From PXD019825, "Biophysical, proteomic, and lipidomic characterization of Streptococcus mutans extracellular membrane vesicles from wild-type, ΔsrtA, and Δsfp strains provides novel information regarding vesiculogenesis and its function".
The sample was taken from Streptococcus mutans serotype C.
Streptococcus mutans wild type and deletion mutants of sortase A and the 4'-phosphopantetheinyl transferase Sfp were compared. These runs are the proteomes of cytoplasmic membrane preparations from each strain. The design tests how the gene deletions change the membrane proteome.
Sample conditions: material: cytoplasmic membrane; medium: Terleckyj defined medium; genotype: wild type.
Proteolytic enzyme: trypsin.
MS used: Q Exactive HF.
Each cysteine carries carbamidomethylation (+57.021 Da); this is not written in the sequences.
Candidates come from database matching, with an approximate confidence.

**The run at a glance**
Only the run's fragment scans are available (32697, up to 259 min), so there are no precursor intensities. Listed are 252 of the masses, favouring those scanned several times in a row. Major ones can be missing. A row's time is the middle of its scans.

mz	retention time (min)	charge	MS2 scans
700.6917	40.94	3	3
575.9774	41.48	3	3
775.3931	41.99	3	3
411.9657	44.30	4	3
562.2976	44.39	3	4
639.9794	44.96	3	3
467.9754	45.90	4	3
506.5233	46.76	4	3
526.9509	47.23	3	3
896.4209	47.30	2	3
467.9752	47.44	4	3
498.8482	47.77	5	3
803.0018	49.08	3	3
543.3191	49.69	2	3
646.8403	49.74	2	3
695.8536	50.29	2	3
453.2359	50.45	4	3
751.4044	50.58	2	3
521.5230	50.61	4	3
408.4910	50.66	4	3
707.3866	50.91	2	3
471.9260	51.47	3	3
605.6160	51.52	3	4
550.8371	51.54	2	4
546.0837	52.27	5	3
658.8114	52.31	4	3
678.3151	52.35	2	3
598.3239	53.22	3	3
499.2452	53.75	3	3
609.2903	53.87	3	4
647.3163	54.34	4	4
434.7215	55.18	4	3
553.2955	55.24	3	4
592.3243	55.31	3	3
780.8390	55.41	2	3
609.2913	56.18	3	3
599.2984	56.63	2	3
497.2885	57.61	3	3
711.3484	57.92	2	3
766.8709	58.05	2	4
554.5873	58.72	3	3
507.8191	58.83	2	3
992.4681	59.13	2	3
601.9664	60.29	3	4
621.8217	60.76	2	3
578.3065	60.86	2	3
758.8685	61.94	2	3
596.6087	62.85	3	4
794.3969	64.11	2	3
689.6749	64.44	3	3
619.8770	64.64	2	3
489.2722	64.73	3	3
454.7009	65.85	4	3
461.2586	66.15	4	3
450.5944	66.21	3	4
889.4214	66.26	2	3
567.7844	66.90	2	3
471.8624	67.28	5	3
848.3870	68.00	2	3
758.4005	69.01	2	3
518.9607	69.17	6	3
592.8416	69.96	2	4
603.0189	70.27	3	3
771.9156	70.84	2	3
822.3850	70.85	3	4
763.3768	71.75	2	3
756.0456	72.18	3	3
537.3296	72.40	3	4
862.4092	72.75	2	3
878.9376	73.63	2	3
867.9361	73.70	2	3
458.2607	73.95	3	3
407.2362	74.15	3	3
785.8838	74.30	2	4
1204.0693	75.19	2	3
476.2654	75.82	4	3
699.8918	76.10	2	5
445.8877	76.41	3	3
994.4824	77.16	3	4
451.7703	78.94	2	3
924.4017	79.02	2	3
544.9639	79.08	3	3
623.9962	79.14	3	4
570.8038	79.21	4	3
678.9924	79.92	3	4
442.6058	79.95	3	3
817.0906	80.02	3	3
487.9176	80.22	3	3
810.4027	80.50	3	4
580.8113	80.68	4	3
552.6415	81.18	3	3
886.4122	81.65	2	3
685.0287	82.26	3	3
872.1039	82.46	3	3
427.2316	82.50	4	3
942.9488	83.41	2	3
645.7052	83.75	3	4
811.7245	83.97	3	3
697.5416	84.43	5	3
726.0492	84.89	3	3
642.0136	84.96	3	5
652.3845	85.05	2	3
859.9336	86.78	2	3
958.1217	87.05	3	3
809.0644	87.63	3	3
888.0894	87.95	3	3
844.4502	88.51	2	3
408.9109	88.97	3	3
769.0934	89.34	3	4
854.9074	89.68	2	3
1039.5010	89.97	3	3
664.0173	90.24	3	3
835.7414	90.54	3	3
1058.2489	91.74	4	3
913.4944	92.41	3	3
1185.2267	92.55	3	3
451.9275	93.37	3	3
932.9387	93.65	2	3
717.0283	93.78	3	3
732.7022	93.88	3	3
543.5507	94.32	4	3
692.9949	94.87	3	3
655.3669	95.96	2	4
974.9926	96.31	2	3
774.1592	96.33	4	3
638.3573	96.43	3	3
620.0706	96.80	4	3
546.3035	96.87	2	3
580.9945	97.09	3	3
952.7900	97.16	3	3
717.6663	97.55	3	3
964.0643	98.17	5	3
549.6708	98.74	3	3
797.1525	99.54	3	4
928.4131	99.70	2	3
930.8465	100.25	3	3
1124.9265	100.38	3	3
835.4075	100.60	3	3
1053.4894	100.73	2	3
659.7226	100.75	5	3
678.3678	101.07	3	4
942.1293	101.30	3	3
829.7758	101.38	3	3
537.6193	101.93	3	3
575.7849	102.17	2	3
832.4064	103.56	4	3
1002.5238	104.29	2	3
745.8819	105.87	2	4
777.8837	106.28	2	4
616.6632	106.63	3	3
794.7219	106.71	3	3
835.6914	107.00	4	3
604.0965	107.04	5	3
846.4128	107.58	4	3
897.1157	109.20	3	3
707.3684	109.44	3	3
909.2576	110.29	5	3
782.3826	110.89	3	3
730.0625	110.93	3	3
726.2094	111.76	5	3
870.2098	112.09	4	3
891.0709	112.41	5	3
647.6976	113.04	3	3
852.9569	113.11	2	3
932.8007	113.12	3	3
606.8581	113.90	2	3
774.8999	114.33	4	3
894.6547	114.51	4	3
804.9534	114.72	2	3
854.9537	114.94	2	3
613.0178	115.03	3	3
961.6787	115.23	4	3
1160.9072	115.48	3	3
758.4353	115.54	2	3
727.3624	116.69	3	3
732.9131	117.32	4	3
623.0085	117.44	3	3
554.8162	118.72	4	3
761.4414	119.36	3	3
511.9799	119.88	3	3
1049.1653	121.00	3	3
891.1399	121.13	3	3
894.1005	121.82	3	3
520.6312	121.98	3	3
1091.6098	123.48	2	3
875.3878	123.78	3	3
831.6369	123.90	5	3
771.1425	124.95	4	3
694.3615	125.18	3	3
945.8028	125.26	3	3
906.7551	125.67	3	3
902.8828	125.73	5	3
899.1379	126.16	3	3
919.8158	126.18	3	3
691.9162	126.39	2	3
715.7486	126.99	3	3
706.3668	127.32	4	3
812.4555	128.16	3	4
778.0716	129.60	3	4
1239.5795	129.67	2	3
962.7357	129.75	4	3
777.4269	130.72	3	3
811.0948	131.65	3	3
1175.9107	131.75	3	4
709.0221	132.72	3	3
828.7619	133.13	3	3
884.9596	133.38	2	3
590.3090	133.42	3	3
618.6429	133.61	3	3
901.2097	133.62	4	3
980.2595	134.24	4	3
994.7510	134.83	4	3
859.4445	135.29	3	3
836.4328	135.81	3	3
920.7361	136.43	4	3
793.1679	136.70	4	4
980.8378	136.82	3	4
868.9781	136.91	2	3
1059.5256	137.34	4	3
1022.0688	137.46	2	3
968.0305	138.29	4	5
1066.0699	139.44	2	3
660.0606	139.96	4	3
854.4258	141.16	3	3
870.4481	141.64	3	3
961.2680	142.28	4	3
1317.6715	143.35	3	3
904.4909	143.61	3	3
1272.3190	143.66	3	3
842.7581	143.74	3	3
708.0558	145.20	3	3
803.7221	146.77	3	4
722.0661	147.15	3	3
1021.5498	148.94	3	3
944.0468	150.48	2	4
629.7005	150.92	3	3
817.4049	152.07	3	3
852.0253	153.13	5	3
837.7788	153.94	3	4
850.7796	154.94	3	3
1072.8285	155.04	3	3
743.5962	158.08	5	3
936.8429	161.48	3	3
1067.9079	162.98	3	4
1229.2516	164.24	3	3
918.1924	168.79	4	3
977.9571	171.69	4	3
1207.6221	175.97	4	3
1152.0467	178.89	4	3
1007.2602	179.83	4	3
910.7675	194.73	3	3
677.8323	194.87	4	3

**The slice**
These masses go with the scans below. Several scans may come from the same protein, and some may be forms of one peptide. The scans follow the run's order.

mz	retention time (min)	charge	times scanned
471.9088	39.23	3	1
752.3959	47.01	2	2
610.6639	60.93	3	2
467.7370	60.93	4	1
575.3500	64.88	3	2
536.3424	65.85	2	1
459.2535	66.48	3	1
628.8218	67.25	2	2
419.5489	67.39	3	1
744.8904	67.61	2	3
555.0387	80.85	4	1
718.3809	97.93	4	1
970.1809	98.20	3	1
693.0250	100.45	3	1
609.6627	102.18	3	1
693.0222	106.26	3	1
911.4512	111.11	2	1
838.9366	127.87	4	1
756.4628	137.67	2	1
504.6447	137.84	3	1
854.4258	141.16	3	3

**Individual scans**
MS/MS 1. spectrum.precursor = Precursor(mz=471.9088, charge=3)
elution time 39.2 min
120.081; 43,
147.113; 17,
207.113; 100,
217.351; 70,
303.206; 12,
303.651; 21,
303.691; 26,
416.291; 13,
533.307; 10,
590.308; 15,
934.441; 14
Assignment: SFDGRGNYTLGVK, high, 90%
Source protein: Large ribosomal subunit protein uL5 (rplE, Q8DS25)
Fragment matches: 147.113 [y1], 303.206 [y3], 416.291 [y4], 590.308 [y11^2+], 207.113 [a2], 120.081 [imm. F]

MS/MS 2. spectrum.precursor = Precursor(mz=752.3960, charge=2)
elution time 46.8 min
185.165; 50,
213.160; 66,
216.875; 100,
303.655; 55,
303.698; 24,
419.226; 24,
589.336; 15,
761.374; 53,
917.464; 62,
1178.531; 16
Assignment: IVLNM(+15.99)GVGDAVSNAK, high, 90%
Source protein: Large ribosomal subunit protein uL5 (rplE, Q8DS25)
Fragment matches: 419.226 [y4], 589.336 [y6], 761.374 [y8], 917.464 [y10], 1178.531 [y12], 213.160 [b2], 185.165 [a2]

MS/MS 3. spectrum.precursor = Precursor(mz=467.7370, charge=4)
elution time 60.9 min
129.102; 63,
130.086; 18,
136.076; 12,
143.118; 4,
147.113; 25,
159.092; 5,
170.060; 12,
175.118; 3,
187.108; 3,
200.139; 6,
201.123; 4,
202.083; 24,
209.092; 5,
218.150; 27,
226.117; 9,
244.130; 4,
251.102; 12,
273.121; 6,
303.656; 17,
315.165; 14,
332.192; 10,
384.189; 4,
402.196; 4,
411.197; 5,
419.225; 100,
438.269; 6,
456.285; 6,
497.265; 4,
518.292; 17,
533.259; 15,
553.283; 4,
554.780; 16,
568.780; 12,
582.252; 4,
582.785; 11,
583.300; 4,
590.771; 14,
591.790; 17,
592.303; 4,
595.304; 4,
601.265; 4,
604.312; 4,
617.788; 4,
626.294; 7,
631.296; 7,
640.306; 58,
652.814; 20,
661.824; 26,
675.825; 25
Assignment: VDKIVLNMGVGDAVSNAK and a calcium ion in place of two protons (+37.947 Da), position not fixed by the fragments, low, 40%
Source protein: Large ribosomal subunit protein uL5 (rplE, Q8DS25), if the peptide is right
Fragment matches: 147.113 [y1], 218.150 [y2], 332.192 [y3], 419.225 [y4], 518.292 [y5], 582.785 [b11^2+], 640.306 [b12^2+], 675.825 [b13^2+], 129.102 [y1-H2O], 130.086 [y1-NH3], 200.139 [y2-H2O], 201.123 [y2-NH3], 315.165 [y3-NH3], 402.196 [y4-NH3], 631.296 [b12-H2O^2+], 187.108 [internal VS], 202.083 [internal SN], 273.121 [internal SNA]

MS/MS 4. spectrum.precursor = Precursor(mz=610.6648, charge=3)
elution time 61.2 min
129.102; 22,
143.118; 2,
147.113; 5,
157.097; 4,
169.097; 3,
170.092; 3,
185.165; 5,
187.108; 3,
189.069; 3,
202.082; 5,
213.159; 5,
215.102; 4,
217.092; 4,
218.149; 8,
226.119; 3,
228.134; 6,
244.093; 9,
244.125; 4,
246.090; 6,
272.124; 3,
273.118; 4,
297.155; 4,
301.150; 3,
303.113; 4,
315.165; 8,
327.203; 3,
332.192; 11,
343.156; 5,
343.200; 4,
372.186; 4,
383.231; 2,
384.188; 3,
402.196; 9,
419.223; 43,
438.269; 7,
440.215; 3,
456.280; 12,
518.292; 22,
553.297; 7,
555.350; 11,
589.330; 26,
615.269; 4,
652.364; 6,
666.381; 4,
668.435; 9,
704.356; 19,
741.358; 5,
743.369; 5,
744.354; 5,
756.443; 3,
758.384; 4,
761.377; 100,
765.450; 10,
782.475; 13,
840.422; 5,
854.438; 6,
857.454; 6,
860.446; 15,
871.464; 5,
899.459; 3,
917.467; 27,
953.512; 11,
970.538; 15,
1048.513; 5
Relative to scan 2, the neutral mass is about 326.20 Da heavier. Shared peaks include scan 2's y4, y6, y8 and y10.
Assignment: VDKIVLNMGVGDAVSNAK, very high, 99%
Source protein: Large ribosomal subunit protein uL5 (rplE, Q8DS25)
Fragment matches: 147.113 [y1], 218.149 [y2], 332.192 [y3], 419.223 [y4], 518.292 [y5], 589.330 [y6], 704.356 [y7], 761.377 [y8], 860.446 [y9], 917.467 [y10], 1048.513 [y11], 215.102 [b2], 343.200 [b3], 456.280 [b4], 555.350 [b5], 668.435 [b6], 782.475 [b7], 970.538 [b9], 129.102 [y1-H2O], 315.165 [y3-NH3], 402.196 [y4-NH3], 743.369 [y8-H2O], 744.354 [y8-NH3], 372.186 [y8-H2O^2+], 899.459 [y10-H2O], 438.269 [b4-H2O], 765.450 [b7-NH3], 383.231 [b7-NH3^2+], 953.512 [b9-NH3], 187.108 [a2], 157.097 [internal GV], 185.165 [internal IV-CO], 189.069 [internal MG], 202.082 [internal SN], 213.159 [internal IV], 228.134 [internal LN], 244.093 [internal GDA], 246.090 [internal NM], 272.124 [internal VGD], 273.118 [internal SNA], 301.150 [internal VSN], 303.113 [internal NMG], 327.203 [internal VLN]

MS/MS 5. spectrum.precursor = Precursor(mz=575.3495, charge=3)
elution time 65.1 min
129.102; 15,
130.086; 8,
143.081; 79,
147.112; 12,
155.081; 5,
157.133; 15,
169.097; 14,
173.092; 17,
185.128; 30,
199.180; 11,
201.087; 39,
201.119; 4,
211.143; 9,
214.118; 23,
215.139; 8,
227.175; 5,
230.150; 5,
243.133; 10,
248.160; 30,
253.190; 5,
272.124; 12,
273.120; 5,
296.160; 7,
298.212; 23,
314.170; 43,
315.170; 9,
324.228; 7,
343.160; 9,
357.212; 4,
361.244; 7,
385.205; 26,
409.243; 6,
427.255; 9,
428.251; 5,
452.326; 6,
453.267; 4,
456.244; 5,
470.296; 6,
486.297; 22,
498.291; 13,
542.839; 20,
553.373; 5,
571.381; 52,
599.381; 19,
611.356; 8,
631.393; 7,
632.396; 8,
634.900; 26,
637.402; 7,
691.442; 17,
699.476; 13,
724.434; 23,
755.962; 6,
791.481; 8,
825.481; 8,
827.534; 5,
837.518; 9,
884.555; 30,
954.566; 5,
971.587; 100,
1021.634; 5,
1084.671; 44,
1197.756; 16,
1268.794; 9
Assignment: AAAELALISGQKPLITK, very high, 99%
Source protein: Large ribosomal subunit protein uL5 (rplE, Q8DS25)
Fragment matches: 147.112 [y1], 248.160 [y2], 361.244 [y3], 571.381 [y5], 699.476 [y6], 827.534 [y7], 884.555 [y8], 971.587 [y9], 486.297 [y9^2+], 1084.671 [y10], 542.839 [y10^2+], 1197.756 [y11], 599.381 [y11^2+], 1268.794 [y12], 634.900 [y12^2+], 691.442 [y13^2+], 755.962 [y14^2+], 791.481 [y15^2+], 143.081 [b2], 214.118 [b3], 343.160 [b4], 456.244 [b5], 129.102 [y1-H2O], 130.086 [y1-NH3], 230.150 [y2-H2O], 553.373 [y5-H2O], 954.566 [y9-NH3], 428.251 [a5], 157.133 [internal LA-CO], 173.092 [internal AE-CO], 185.128 [internal LA], 199.180 [internal LI-CO], 201.087 [internal AE], 211.143 [internal PL], 215.139 [internal IT], 227.175 [internal LI], 243.133 [internal EL], 272.124 [internal AAE], 273.120 [internal SGQ], 296.160 [internal AEL-H2O], 298.212 [internal LAL], 314.170 [internal AEL], 324.228 [internal PLI], 385.205 [internal AAEL], 427.255 [internal ELAL], 452.326 [internal KPLI]

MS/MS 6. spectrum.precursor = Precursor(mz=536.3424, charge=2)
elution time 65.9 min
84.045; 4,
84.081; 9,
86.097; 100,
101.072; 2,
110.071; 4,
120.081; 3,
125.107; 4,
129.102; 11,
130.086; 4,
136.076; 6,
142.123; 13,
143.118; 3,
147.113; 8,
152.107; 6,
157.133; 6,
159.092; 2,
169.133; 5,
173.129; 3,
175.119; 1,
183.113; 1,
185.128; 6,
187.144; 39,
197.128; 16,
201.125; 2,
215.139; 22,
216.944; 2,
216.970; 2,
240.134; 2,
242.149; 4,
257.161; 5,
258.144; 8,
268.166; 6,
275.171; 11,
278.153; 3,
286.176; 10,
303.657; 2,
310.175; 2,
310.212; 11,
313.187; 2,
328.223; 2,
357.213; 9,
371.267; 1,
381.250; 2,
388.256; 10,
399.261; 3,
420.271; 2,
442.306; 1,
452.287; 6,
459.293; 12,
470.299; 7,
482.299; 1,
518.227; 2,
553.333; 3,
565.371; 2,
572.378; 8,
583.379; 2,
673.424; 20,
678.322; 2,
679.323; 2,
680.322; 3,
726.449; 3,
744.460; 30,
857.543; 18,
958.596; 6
Assignment: LTLATLAIQK, very high, 99%
Source protein: Phosphatases involved in N-acetyl-glucosamine catabolism (SMU_1415c, Q8DTD6)
Fragment matches: 147.113 [y1], 275.171 [y2], 388.256 [y3], 459.293 [y4], 572.378 [y5], 673.424 [y6], 744.460 [y7], 857.543 [y8], 958.596 [y9], 215.139 [b2], 328.223 [b3], 399.261 [b4], 129.102 [y1-H2O], 130.086 [y1-NH3], 257.161 [y2-H2O], 258.144 [y2-NH3], 726.449 [y7-H2O], 420.271 [y8-H2O^2+], 197.128 [b2-H2O], 310.212 [b3-H2O], 381.250 [b4-H2O], 482.299 [b5-H2O], 187.144 [a2], 371.267 [a4], 157.133 [internal LA-CO], 185.128 [internal LA], 242.149 [internal IQ], 268.166 [internal TLA-H2O], 286.176 [internal TLA], 313.187 [internal AIQ], 357.213 [internal ATLA], 84.045 [imm. Q-NH3], 84.081 [imm. K-NH3], 86.097 [imm. L/I], 101.072 [imm. Q]

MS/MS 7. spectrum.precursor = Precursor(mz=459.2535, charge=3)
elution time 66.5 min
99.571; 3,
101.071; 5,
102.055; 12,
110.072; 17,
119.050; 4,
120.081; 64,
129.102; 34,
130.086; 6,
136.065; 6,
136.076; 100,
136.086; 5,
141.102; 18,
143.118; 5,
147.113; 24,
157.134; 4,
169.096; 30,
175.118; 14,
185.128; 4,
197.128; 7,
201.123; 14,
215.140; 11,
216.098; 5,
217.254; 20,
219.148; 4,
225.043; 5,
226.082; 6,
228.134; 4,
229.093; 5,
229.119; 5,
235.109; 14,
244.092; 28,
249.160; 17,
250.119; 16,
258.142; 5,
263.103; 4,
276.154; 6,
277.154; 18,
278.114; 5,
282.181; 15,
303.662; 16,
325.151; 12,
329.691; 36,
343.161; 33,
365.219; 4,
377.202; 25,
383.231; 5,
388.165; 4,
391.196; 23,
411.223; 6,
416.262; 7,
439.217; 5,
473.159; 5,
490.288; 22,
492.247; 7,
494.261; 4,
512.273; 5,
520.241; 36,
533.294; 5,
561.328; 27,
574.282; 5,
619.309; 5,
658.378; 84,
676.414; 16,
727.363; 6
Assignment: YLNEVVPALTEK, very high, 99%
Source protein: Large ribosomal subunit protein uL5 (rplE, Q8DS25)
Fragment matches: 147.113 [y1], 276.154 [y2], 377.202 [y3], 490.288 [y4], 561.328 [y5], 658.378 [y6], 329.691 [y6^2+], 277.154 [b2], 391.196 [b3], 520.241 [b4], 619.309 [b5], 129.102 [y1-H2O], 130.086 [y1-NH3], 258.142 [y2-H2O], 249.160 [a2], 492.247 [a4], 141.102 [internal PA-CO], 157.134 [internal AL-CO], 169.096 [internal PA], 185.128 [internal AL], 197.128 [internal VP], 201.123 [internal EV-CO], 215.140 [internal LT], 216.098 [internal NE-CO], 226.082 [internal NE-H2O], 228.134 [internal LN], 229.119 [internal EV], 244.092 [internal NE], 282.181 [internal PAL], 325.151 [internal NEV-H2O], 343.161 [internal NEV], 383.231 [internal PALT], 512.273 [internal PALTE], 102.055 [imm. E], 136.076 [imm. Y]

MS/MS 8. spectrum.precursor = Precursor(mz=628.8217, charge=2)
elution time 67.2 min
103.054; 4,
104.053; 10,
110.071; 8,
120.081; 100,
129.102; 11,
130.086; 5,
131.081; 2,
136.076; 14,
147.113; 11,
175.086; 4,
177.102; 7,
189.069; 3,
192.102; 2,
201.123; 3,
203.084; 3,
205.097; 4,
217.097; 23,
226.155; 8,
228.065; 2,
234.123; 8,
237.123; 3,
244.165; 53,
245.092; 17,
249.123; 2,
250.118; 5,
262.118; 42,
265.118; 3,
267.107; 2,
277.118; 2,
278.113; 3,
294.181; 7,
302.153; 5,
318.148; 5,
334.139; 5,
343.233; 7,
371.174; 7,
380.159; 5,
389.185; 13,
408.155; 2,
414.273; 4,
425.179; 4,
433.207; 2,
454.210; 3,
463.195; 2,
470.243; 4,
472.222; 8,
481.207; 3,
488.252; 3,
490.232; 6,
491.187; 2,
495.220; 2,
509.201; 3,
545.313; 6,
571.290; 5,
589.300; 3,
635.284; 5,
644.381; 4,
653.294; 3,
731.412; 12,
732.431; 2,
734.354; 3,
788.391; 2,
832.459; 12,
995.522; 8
Assignment: FNYTSVMAVPK, very high, 99%
Source protein: Large ribosomal subunit protein uL5 (rplE, Q8DS25)
Fragment matches: 147.113 [y1], 244.165 [y2], 343.233 [y3], 414.273 [y4], 545.313 [y5], 644.381 [y6], 731.412 [y7], 832.459 [y8], 995.522 [y9], 262.118 [b2], 425.179 [b3], 129.102 [y1-H2O], 130.086 [y1-NH3], 226.155 [y2-H2O], 245.092 [b2-NH3], 408.155 [b3-NH3], 509.201 [b4-NH3], 234.123 [a2], 203.084 [internal MA], 237.123 [internal YT-CO], 250.118 [internal NY-CO], 265.118 [internal YT], 278.113 [internal NY], 302.153 [internal VMA], 318.148 [internal SVM], 389.185 [internal SVMA], 104.053 [imm. M], 120.081 [imm. F], 136.076 [imm. Y]

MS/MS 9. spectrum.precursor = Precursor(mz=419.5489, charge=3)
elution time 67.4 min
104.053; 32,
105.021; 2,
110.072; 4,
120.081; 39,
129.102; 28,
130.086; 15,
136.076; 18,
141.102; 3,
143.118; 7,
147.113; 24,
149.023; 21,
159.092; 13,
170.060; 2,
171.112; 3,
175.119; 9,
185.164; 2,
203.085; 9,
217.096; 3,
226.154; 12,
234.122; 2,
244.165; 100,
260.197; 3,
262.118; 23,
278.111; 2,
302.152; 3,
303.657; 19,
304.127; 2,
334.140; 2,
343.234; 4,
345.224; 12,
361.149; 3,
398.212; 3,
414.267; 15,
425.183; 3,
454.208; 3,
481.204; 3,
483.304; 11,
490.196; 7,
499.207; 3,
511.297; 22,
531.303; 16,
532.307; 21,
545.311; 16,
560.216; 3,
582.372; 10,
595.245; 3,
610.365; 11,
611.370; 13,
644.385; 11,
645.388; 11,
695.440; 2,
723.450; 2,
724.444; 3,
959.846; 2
Same neutral mass as scan 8, in a different charge state and at about the same time. Shared peaks include scan 8's b2, b3, y1, y2, y3, y4, y5 and y6.
Assignment: FNYTSVMAVPK, very high, 99%
Source protein: Large ribosomal subunit protein uL5 (rplE, Q8DS25)
Fragment matches: 147.113 [y1], 244.165 [y2], 343.234 [y3], 414.267 [y4], 545.311 [y5], 644.385 [y6], 262.118 [b2], 425.183 [b3], 129.102 [y1-H2O], 130.086 [y1-NH3], 226.154 [y2-H2O], 595.245 [b5-H2O], 234.122 [a2], 143.118 [internal AV-CO], 171.112 [internal AV], 203.085 [internal MA], 278.111 [internal NY], 302.152 [internal VMA], 104.053 [imm. M], 120.081 [imm. F], 136.076 [imm. Y]
Probable second peptide in the scan: RGPSLVIWGIR, charge 3, m/z 418.59; its peaks: 175.119 [y1], 345.224 [y3], 398.212 [b4], 511.297 [b5], 531.303 [y4], 610.365 [b6], 723.450 [b7]

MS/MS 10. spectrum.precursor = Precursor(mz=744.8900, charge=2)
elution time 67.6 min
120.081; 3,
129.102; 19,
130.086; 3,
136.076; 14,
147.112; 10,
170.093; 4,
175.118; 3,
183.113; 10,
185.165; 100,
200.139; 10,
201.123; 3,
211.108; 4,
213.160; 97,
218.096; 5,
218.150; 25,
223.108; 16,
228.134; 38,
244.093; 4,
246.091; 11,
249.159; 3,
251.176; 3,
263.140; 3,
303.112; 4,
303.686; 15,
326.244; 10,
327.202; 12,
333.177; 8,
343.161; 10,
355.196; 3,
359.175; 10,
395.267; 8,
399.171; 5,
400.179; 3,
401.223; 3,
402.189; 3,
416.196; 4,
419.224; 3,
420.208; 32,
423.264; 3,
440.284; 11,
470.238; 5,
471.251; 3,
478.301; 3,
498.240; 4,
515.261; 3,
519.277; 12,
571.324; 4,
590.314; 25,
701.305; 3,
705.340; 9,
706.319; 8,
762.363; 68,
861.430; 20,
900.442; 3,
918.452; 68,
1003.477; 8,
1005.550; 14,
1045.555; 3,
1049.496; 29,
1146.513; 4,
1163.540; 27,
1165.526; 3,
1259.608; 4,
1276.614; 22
Assignment: IVLNMGVGDAVSN(+0.98)AK, very high, 99%
Source protein: Large ribosomal subunit protein uL5 (rplE, Q8DS25)
Fragment matches: 147.112 [y1], 218.150 [y2], 333.177 [y3], 420.208 [y4], 519.277 [y5], 590.314 [y6], 705.340 [y7], 762.363 [y8], 861.430 [y9], 918.452 [y10], 1049.496 [y11], 1163.540 [y12], 1276.614 [y13], 213.160 [b2], 326.244 [b3], 440.284 [b4], 571.324 [b5], 129.102 [y1-H2O], 130.086 [y1-NH3], 200.139 [y2-H2O], 201.123 [y2-NH3], 900.442 [y10-H2O], 1146.513 [y12-NH3], 423.264 [b4-NH3], 185.165 [a2], 218.096 [internal NM-CO], 228.134 [internal LN], 244.093 [internal GDA], 246.091 [internal NM], 303.112 [internal NMG], 327.202 [internal VLN], 343.161 [internal VGDA], 359.175 [internal LNM], 416.196 [internal LNMG]

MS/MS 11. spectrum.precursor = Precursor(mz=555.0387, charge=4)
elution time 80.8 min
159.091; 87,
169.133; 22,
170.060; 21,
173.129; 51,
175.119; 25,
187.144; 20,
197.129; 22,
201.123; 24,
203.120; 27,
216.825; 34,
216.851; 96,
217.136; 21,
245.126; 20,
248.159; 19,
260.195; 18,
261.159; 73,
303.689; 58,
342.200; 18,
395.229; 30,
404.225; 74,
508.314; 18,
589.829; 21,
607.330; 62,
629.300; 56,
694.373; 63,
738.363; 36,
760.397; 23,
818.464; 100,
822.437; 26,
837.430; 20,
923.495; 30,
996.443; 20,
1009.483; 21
Assignment: RHEAIMVGDNYLTDITAGIK, high, 90%
Source protein: Phosphatases involved in N-acetyl-glucosamine catabolism (SMU_1415c, Q8DTD6)
Fragment matches: 260.195 [y2], 818.464 [y8], 607.330 [b5], 738.363 [b6], 837.430 [b7], 1009.483 [b9]

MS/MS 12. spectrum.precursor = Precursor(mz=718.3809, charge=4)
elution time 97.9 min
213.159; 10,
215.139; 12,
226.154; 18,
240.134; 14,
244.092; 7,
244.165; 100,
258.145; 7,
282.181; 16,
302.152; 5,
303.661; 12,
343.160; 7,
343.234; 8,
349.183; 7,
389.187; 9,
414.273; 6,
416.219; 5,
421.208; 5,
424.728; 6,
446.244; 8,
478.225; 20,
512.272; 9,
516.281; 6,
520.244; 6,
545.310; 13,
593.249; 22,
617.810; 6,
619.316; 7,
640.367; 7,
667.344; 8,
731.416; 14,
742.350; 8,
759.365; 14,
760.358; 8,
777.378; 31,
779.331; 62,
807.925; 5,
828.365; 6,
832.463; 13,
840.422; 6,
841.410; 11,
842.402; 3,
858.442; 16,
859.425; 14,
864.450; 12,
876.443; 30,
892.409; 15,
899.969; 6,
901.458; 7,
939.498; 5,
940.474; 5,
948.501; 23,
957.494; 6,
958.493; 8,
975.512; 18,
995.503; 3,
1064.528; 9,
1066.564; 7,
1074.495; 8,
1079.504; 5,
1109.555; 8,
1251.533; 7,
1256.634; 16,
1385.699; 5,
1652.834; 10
Compared with scan 8, the neutral mass is about 1613.87 Da heavier. Shared peaks include scan 8's y2, y3, y4, y5, y7 and y8.
Assignment: EKYLNEVVPALTEKFNYTSVMAVPK, very high, 99%
Source protein: Large ribosomal subunit protein uL5 (rplE, Q8DS25)
Fragment matches: 244.165 [y2], 343.234 [y3], 414.273 [y4], 545.310 [y5], 731.416 [y7], 832.463 [y8], 1109.555 [y10], 1256.634 [y11], 864.450 [y15^2+], 899.969 [y16^2+], 948.501 [y17^2+], 258.145 [b2], 421.208 [b3], 777.378 [b6], 389.187 [b6^2+], 876.443 [b7], 975.512 [b8], 226.154 [y2-H2O], 939.498 [y17-H2O^2+], 240.134 [b2-H2O], 516.281 [b4-H2O], 759.365 [b6-H2O], 760.358 [b6-NH3], 858.442 [b7-H2O], 859.425 [b7-NH3], 957.494 [b8-H2O], 958.493 [b8-NH3], 215.139 [internal LT], 244.092 [internal NE], 282.181 [internal PAL], 302.152 [internal VMA], 343.160 [internal NEV], 512.272 [internal PALTE], 640.367 [internal PALTEK]
Probable second peptide in the scan: VLAEMTQQGDWIWDESSR, charge 3, m/z 717.67; its peaks: 213.159 [b2], 349.183 [y3], 478.225 [y4], 593.249 [y5], 779.331 [y6], 892.409 [y7]

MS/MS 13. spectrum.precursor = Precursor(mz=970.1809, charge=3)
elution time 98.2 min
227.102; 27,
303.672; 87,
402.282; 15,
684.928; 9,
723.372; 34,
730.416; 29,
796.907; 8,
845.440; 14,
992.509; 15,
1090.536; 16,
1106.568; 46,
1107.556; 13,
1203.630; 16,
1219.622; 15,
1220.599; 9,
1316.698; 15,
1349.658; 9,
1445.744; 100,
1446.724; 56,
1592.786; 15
Assignment: GNYTLGVKEQLIFPEINFDNVDKVR, high, 90%
Source protein: Large ribosomal subunit protein uL5 (rplE, Q8DS25)
Fragment matches: 402.282 [y3], 730.416 [y6], 845.440 [y7], 992.509 [y8], 1106.568 [y9], 1219.622 [y10], 1445.744 [y12], 723.372 [y12^2+], 1592.786 [y13], 796.907 [y13^2+], 1090.536 [b10], 1203.630 [b11], 1316.698 [b12], 1446.724 [b13-NH3], 227.102 [internal PE]

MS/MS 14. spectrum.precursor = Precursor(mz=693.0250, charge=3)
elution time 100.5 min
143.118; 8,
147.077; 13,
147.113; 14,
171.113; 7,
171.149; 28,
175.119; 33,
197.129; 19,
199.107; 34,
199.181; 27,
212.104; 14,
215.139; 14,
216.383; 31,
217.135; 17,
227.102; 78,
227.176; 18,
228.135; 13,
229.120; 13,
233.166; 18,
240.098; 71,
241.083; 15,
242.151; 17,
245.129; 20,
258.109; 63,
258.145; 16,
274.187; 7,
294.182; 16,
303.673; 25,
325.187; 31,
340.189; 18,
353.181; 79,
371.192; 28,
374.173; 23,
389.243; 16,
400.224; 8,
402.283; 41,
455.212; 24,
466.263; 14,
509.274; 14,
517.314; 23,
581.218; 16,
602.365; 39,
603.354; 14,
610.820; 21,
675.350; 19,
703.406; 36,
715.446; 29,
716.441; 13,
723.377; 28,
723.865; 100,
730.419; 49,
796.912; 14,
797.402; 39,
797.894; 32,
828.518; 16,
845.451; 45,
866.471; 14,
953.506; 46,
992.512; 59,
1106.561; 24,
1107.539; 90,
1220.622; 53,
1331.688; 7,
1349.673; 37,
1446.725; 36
Against scan 13, this peptide measures about 831.47 Da lighter. Shared peaks include scan 13's y3, y6, y7 and y8.
Assignment: EQLIFPEIN(+0.98)FDNVDKVR, very high, 98%
Source protein: Large ribosomal subunit protein uL5 (rplE, Q8DS25)
Fragment matches: 175.119 [y1], 274.187 [y2], 402.283 [y3], 517.314 [y4], 730.419 [y6], 845.451 [y7], 992.512 [y8], 1107.539 [y9], 1220.622 [y10], 610.820 [y10^2+], 1349.673 [y11], 675.350 [y11^2+], 1446.725 [y12], 723.865 [y12^2+], 797.402 [y13^2+], 258.109 [b2], 371.192 [b3], 240.098 [b2-H2O], 241.083 [b2-NH3], 353.181 [b3-H2O], 466.263 [b4-H2O], 953.506 [b8-NH3], 199.107 [internal PE-CO], 199.181 [internal LI-CO], 217.135 [internal FP-CO], 227.102 [internal PE], 227.176 [internal LI], 229.120 [internal IN(+0.98)], 242.151 [internal QL], 245.129 [internal FP], 340.189 [internal PEI], 374.173 [internal FPE], 455.212 [internal PEIN(+0.98)]

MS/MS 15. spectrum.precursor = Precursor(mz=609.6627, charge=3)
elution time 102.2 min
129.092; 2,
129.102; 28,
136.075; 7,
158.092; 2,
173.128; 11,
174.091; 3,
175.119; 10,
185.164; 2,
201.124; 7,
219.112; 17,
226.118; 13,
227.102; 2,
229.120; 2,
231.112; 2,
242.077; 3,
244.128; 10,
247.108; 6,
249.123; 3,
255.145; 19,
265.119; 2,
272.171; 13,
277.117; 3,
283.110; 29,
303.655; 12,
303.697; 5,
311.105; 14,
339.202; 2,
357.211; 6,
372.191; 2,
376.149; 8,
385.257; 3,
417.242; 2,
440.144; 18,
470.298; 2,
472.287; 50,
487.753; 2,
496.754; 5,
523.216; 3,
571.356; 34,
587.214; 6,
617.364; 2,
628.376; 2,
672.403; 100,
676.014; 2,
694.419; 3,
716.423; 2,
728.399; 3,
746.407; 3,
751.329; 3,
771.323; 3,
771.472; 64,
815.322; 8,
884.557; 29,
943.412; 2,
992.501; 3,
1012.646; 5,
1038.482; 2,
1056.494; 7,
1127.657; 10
Assignment: M(+15.99)YEFLDKLVTVSLPR, very high, 99%
Source protein: Large ribosomal subunit protein uL5 (rplE, Q8DS25)
Fragment matches: 175.119 [y1], 272.171 [y2], 385.257 [y3], 472.287 [y4], 571.356 [y5], 672.403 [y6], 771.472 [y7], 884.557 [y8], 1012.646 [y9], 694.419 [y12^2+], 311.105 [b2], 440.144 [b3], 587.214 [b4], 815.322 [b6], 943.412 [b7], 1056.494 [b8], 158.092 [y1-NH3], 255.145 [y2-NH3], 247.108 [b2-CH4SO], 376.149 [b3-CH4SO], 523.216 [b4-CH4SO], 751.329 [b6-CH4SO], 992.501 [b8-CH4SO], 283.110 [a2], 173.128 [internal VT-CO], 201.124 [internal VT], 229.120 [internal LD], 244.128 [internal DK], 249.123 [internal EF-CO], 277.117 [internal EF], 357.211 [internal LDK], 470.298 [internal LDKL], 136.075 [imm. Y]

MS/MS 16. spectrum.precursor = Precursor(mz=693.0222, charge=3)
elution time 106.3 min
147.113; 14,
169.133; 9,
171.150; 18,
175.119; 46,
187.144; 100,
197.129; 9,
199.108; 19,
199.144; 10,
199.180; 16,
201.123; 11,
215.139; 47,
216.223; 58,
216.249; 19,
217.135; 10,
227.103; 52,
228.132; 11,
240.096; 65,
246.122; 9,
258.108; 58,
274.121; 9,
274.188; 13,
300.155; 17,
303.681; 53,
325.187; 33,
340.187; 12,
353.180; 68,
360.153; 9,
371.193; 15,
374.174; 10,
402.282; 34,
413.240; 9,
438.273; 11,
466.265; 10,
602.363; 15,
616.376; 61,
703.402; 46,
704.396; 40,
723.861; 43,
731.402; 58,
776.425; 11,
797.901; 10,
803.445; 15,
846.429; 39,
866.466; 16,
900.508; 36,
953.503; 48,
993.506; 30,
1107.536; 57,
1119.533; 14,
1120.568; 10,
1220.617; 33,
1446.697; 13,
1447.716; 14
Same precursor as scan 14, but 6 min later. A modification may sit on another residue here, which would move the fragments between the two sites. Shared peaks include scan 14's b3, y1, y2, y3, y9, y10, y12 and y12^2+.
Assignment: EQLIFPEINFDN(+0.98)VDKVR, very high, 99%
Source protein: Large ribosomal subunit protein uL5 (rplE, Q8DS25)
Fragment matches: 175.119 [y1], 274.188 [y2], 402.282 [y3], 616.376 [y5], 731.402 [y6], 846.429 [y7], 993.506 [y8], 1107.536 [y9], 1220.617 [y10], 1446.697 [y12], 723.861 [y12^2+], 258.108 [b2], 371.193 [b3], 240.096 [b2-H2O], 353.180 [b3-H2O], 466.265 [b4-H2O], 953.503 [b8-NH3], 199.108 [internal PE-CO], 227.103 [internal PE], 228.132 [internal IN], 340.187 [internal PEI]

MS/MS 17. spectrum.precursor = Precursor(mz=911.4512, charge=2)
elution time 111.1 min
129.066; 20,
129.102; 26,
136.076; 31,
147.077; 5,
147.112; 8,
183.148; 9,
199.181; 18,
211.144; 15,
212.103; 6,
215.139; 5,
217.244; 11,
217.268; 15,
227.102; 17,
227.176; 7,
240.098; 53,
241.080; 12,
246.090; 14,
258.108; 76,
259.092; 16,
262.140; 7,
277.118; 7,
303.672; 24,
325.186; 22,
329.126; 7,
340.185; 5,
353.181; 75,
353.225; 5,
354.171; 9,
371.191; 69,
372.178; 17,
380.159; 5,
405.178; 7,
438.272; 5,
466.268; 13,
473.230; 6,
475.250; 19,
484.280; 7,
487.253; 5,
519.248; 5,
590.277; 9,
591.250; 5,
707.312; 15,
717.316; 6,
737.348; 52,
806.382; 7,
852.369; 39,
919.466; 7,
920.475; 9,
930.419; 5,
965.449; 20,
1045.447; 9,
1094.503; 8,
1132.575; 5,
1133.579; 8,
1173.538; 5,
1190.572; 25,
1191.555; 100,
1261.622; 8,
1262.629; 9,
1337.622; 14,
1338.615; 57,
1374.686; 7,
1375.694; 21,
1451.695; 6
Relative to scan 16, the neutral mass is about 255.16 Da lighter. Recurring here: that scan's b2 and b3. Shifted by that mass: that scan's y9 to 852.369 (y7 here), y10 to 965.449 (y8 here), y12 to 1191.555 (y10 here).
Assignment: EQLIFPEIN(+0.98)FDNVDK, very high, 99%
Source protein: Large ribosomal subunit protein uL5 (rplE, Q8DS25)
Fragment matches: 147.112 [y1], 262.140 [y2], 475.250 [y4], 590.277 [y5], 737.348 [y6], 852.369 [y7], 965.449 [y8], 1094.503 [y9], 1191.555 [y10], 1338.615 [y11], 1451.695 [y12], 258.108 [b2], 371.191 [b3], 484.280 [b4], 129.102 [y1-H2O], 1173.538 [y10-H2O], 240.098 [b2-H2O], 241.080 [b2-NH3], 353.181 [b3-H2O], 354.171 [b3-NH3], 466.268 [b4-H2O], 199.181 [internal LI-CO], 227.102 [internal PE], 227.176 [internal LI], 340.185 [internal PEI], 487.253 [internal IFPE]

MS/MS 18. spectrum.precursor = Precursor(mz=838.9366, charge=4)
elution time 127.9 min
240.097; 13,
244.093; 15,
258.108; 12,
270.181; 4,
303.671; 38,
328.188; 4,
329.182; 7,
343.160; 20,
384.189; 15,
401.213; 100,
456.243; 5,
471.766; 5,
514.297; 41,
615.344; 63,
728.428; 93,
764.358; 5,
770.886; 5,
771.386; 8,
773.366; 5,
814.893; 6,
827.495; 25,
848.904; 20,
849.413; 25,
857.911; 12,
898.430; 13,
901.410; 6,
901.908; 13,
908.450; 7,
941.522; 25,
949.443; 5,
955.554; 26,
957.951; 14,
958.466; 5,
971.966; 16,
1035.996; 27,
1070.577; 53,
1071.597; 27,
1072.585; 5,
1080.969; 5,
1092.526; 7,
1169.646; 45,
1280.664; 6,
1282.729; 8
Assignment: unknown

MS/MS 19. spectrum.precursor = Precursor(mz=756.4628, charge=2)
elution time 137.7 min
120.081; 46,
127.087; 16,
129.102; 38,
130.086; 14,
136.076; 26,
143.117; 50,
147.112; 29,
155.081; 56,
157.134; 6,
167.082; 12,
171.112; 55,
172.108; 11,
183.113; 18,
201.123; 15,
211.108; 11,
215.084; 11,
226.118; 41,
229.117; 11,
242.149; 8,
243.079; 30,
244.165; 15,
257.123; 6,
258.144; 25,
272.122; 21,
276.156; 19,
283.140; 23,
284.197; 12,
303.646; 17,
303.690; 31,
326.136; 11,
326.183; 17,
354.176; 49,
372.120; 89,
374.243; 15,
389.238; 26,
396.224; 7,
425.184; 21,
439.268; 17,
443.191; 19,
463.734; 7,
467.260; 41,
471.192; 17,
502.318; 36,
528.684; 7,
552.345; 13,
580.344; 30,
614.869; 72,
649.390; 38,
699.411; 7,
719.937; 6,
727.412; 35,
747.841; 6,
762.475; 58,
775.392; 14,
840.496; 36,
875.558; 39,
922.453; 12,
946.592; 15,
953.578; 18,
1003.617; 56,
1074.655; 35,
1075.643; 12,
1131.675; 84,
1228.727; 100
Assignment: GLLPGAGAILFLLEK, very high, 99%
Source protein: Phosphatases involved in N-acetyl-glucosamine catabolism (SMU_1415c, Q8DTD6)
Fragment matches: 147.112 [y1], 276.156 [y2], 389.238 [y3], 502.318 [y4], 649.390 [y5], 762.475 [y6], 875.558 [y7], 946.592 [y8], 1003.617 [y9], 1074.655 [y10], 1131.675 [y11], 1228.727 [y12], 614.869 [y12^2+], 171.112 [b2], 284.197 [b3], 129.102 [y1-H2O], 130.086 [y1-NH3], 258.144 [y2-H2O], 143.117 [a2], 127.087 [internal PG-CO], 155.081 [internal PG], 226.118 [internal PGA], 242.149 [internal GAI], 257.123 [internal GAGA], 283.140 [internal PGAG], 354.176 [internal PGAGA], 374.243 [internal ILF], 467.260 [internal PGAGAI], 120.081 [imm. F]

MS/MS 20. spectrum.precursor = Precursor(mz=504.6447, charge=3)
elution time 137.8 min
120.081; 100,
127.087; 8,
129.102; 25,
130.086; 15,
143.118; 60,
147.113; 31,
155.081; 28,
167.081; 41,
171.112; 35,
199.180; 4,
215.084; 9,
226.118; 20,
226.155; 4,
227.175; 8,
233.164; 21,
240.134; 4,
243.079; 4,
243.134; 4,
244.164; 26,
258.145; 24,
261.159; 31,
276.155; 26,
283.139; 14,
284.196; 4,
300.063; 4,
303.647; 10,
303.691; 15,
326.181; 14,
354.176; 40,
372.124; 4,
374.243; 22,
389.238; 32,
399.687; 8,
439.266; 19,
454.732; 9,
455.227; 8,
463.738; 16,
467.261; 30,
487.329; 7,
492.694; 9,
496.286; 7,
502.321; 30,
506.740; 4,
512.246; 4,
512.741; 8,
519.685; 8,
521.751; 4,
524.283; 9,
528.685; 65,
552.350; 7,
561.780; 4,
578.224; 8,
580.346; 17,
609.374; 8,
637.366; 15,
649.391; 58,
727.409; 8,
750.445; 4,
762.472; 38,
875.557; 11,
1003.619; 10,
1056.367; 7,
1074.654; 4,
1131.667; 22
Same neutral mass as scan 19, at another charge and at about the same time. The peaks in common include that scan's y3, y4, y5, y6, y7, y9, y10 and y11.
Assignment: GLLPGAGAILFLLEK, very high, 99%
Source protein: Phosphatases involved in N-acetyl-glucosamine catabolism (SMU_1415c, Q8DTD6)
Fragment matches: 147.113 [y1], 276.155 [y2], 389.238 [y3], 502.321 [y4], 649.391 [y5], 762.472 [y6], 875.557 [y7], 1003.619 [y9], 1074.654 [y10], 1131.667 [y11], 171.112 [b2], 284.196 [b3], 637.366 [b8], 750.445 [b9], 129.102 [y1-H2O], 130.086 [y1-NH3], 258.145 [y2-H2O], 143.118 [a2], 609.374 [a8], 127.087 [internal PG-CO], 155.081 [internal PG], 199.180 [internal LL-CO], 226.118 [internal PGA], 227.175 [internal LL], 233.164 [internal LF-CO], 243.134 [internal LE], 261.159 [internal LF], 283.139 [internal PGAG], 354.176 [internal PGAGA], 374.243 [internal ILF], 467.261 [internal PGAGAI], 487.329 [internal ILFL], 120.081 [imm. F]

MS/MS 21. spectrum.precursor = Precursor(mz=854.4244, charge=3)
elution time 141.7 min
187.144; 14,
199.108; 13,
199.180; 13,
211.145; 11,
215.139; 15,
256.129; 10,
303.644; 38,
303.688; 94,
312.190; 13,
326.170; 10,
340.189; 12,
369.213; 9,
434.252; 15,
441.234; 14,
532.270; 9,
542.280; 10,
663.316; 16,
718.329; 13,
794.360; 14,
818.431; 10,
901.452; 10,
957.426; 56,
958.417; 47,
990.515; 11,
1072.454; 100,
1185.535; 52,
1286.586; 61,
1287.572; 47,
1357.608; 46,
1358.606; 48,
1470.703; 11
Assignment: TPLETIYTATLATIDYMNDMKR, very high, 99%
Source protein: Phosphatases involved in N-acetyl-glucosamine catabolism (SMU_1415c, Q8DTD6)
Fragment matches: 434.252 [y3], 663.316 [y5], 794.360 [y6], 957.426 [y7], 1072.454 [y8], 1185.535 [y9], 1286.586 [y10], 1357.608 [y11], 1470.703 [y12], 199.108 [b2], 312.190 [b3], 441.234 [b4], 542.280 [b5], 818.431 [b7], 990.515 [b9], 901.452 [b8-H2O], 187.144 [internal TI-CO], 211.145 [internal PL], 215.139 [internal TI], 1358.606 [y11 13C]

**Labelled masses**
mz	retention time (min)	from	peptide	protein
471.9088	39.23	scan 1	SFDGRGNYTLGVK	rplE
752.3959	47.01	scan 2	IVLNM(+15.99)GVGDAVSNAK	rplE
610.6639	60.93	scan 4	VDKIVLNMGVGDAVSNAK	rplE
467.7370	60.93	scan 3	VDKIVLNMGVGDAVSNAK, carrying a calcium ion in place of two protons (+37.947 Da) at an undetermined site (only a guess)	rplE, if the peptide is right
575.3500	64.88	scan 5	AAAELALISGQKPLITK	rplE
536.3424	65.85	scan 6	LTLATLAIQK	Phosphatases involved in N-acetyl-glucosamine catabolism (Q8DTD6)
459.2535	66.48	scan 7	YLNEVVPALTEK	rplE
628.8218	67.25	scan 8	FNYTSVMAVPK	rplE
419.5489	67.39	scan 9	FNYTSVMAVPK	rplE
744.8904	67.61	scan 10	IVLNMGVGDAVSN(+0.98)AK	rplE
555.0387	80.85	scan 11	RHEAIMVGDNYLTDITAGIK	Phosphatases involved in N-acetyl-glucosamine catabolism (Q8DTD6)
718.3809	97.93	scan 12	EKYLNEVVPALTEKFNYTSVMAVPK	rplE
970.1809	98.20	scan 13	GNYTLGVKEQLIFPEINFDNVDKVR	rplE
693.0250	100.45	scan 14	EQLIFPEIN(+0.98)FDNVDKVR	rplE
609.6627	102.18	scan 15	M(+15.99)YEFLDKLVTVSLPR	rplE
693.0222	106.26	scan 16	EQLIFPEINFDN(+0.98)VDKVR	rplE
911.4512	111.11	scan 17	EQLIFPEIN(+0.98)FDNVDK	rplE
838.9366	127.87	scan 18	unlabelled	-
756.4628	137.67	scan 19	GLLPGAGAILFLLEK	Phosphatases involved in N-acetyl-glucosamine catabolism (Q8DTD6)
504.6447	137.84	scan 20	GLLPGAGAILFLLEK	Phosphatases involved in N-acetyl-glucosamine catabolism (Q8DTD6)
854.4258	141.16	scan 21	TPLETIYTATLATIDYMNDMKR	Phosphatases involved in N-acetyl-glucosamine catabolism (Q8DTD6)

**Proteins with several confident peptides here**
- Scans 1, 2, 4, 5, 7, 8, 9, 10, 12, 13, 14, 15, 16 and 17: 11 peptides of Large ribosomal subunit protein uL5 (rplE, Q8DS25). These scans cover residues 7-49, 54-70, 97-111 and 122-151 of its 180 residues. Scan 3 may belong here too.
- Scans 6, 11, 19, 20 and 21: 4 peptides of Phosphatases involved in N-acetyl-glucosamine catabolism (SMU_1415c, Q8DTD6). These scans cover residues 64-85, 129-138, 156-170 and 198-217 of its 257 residues.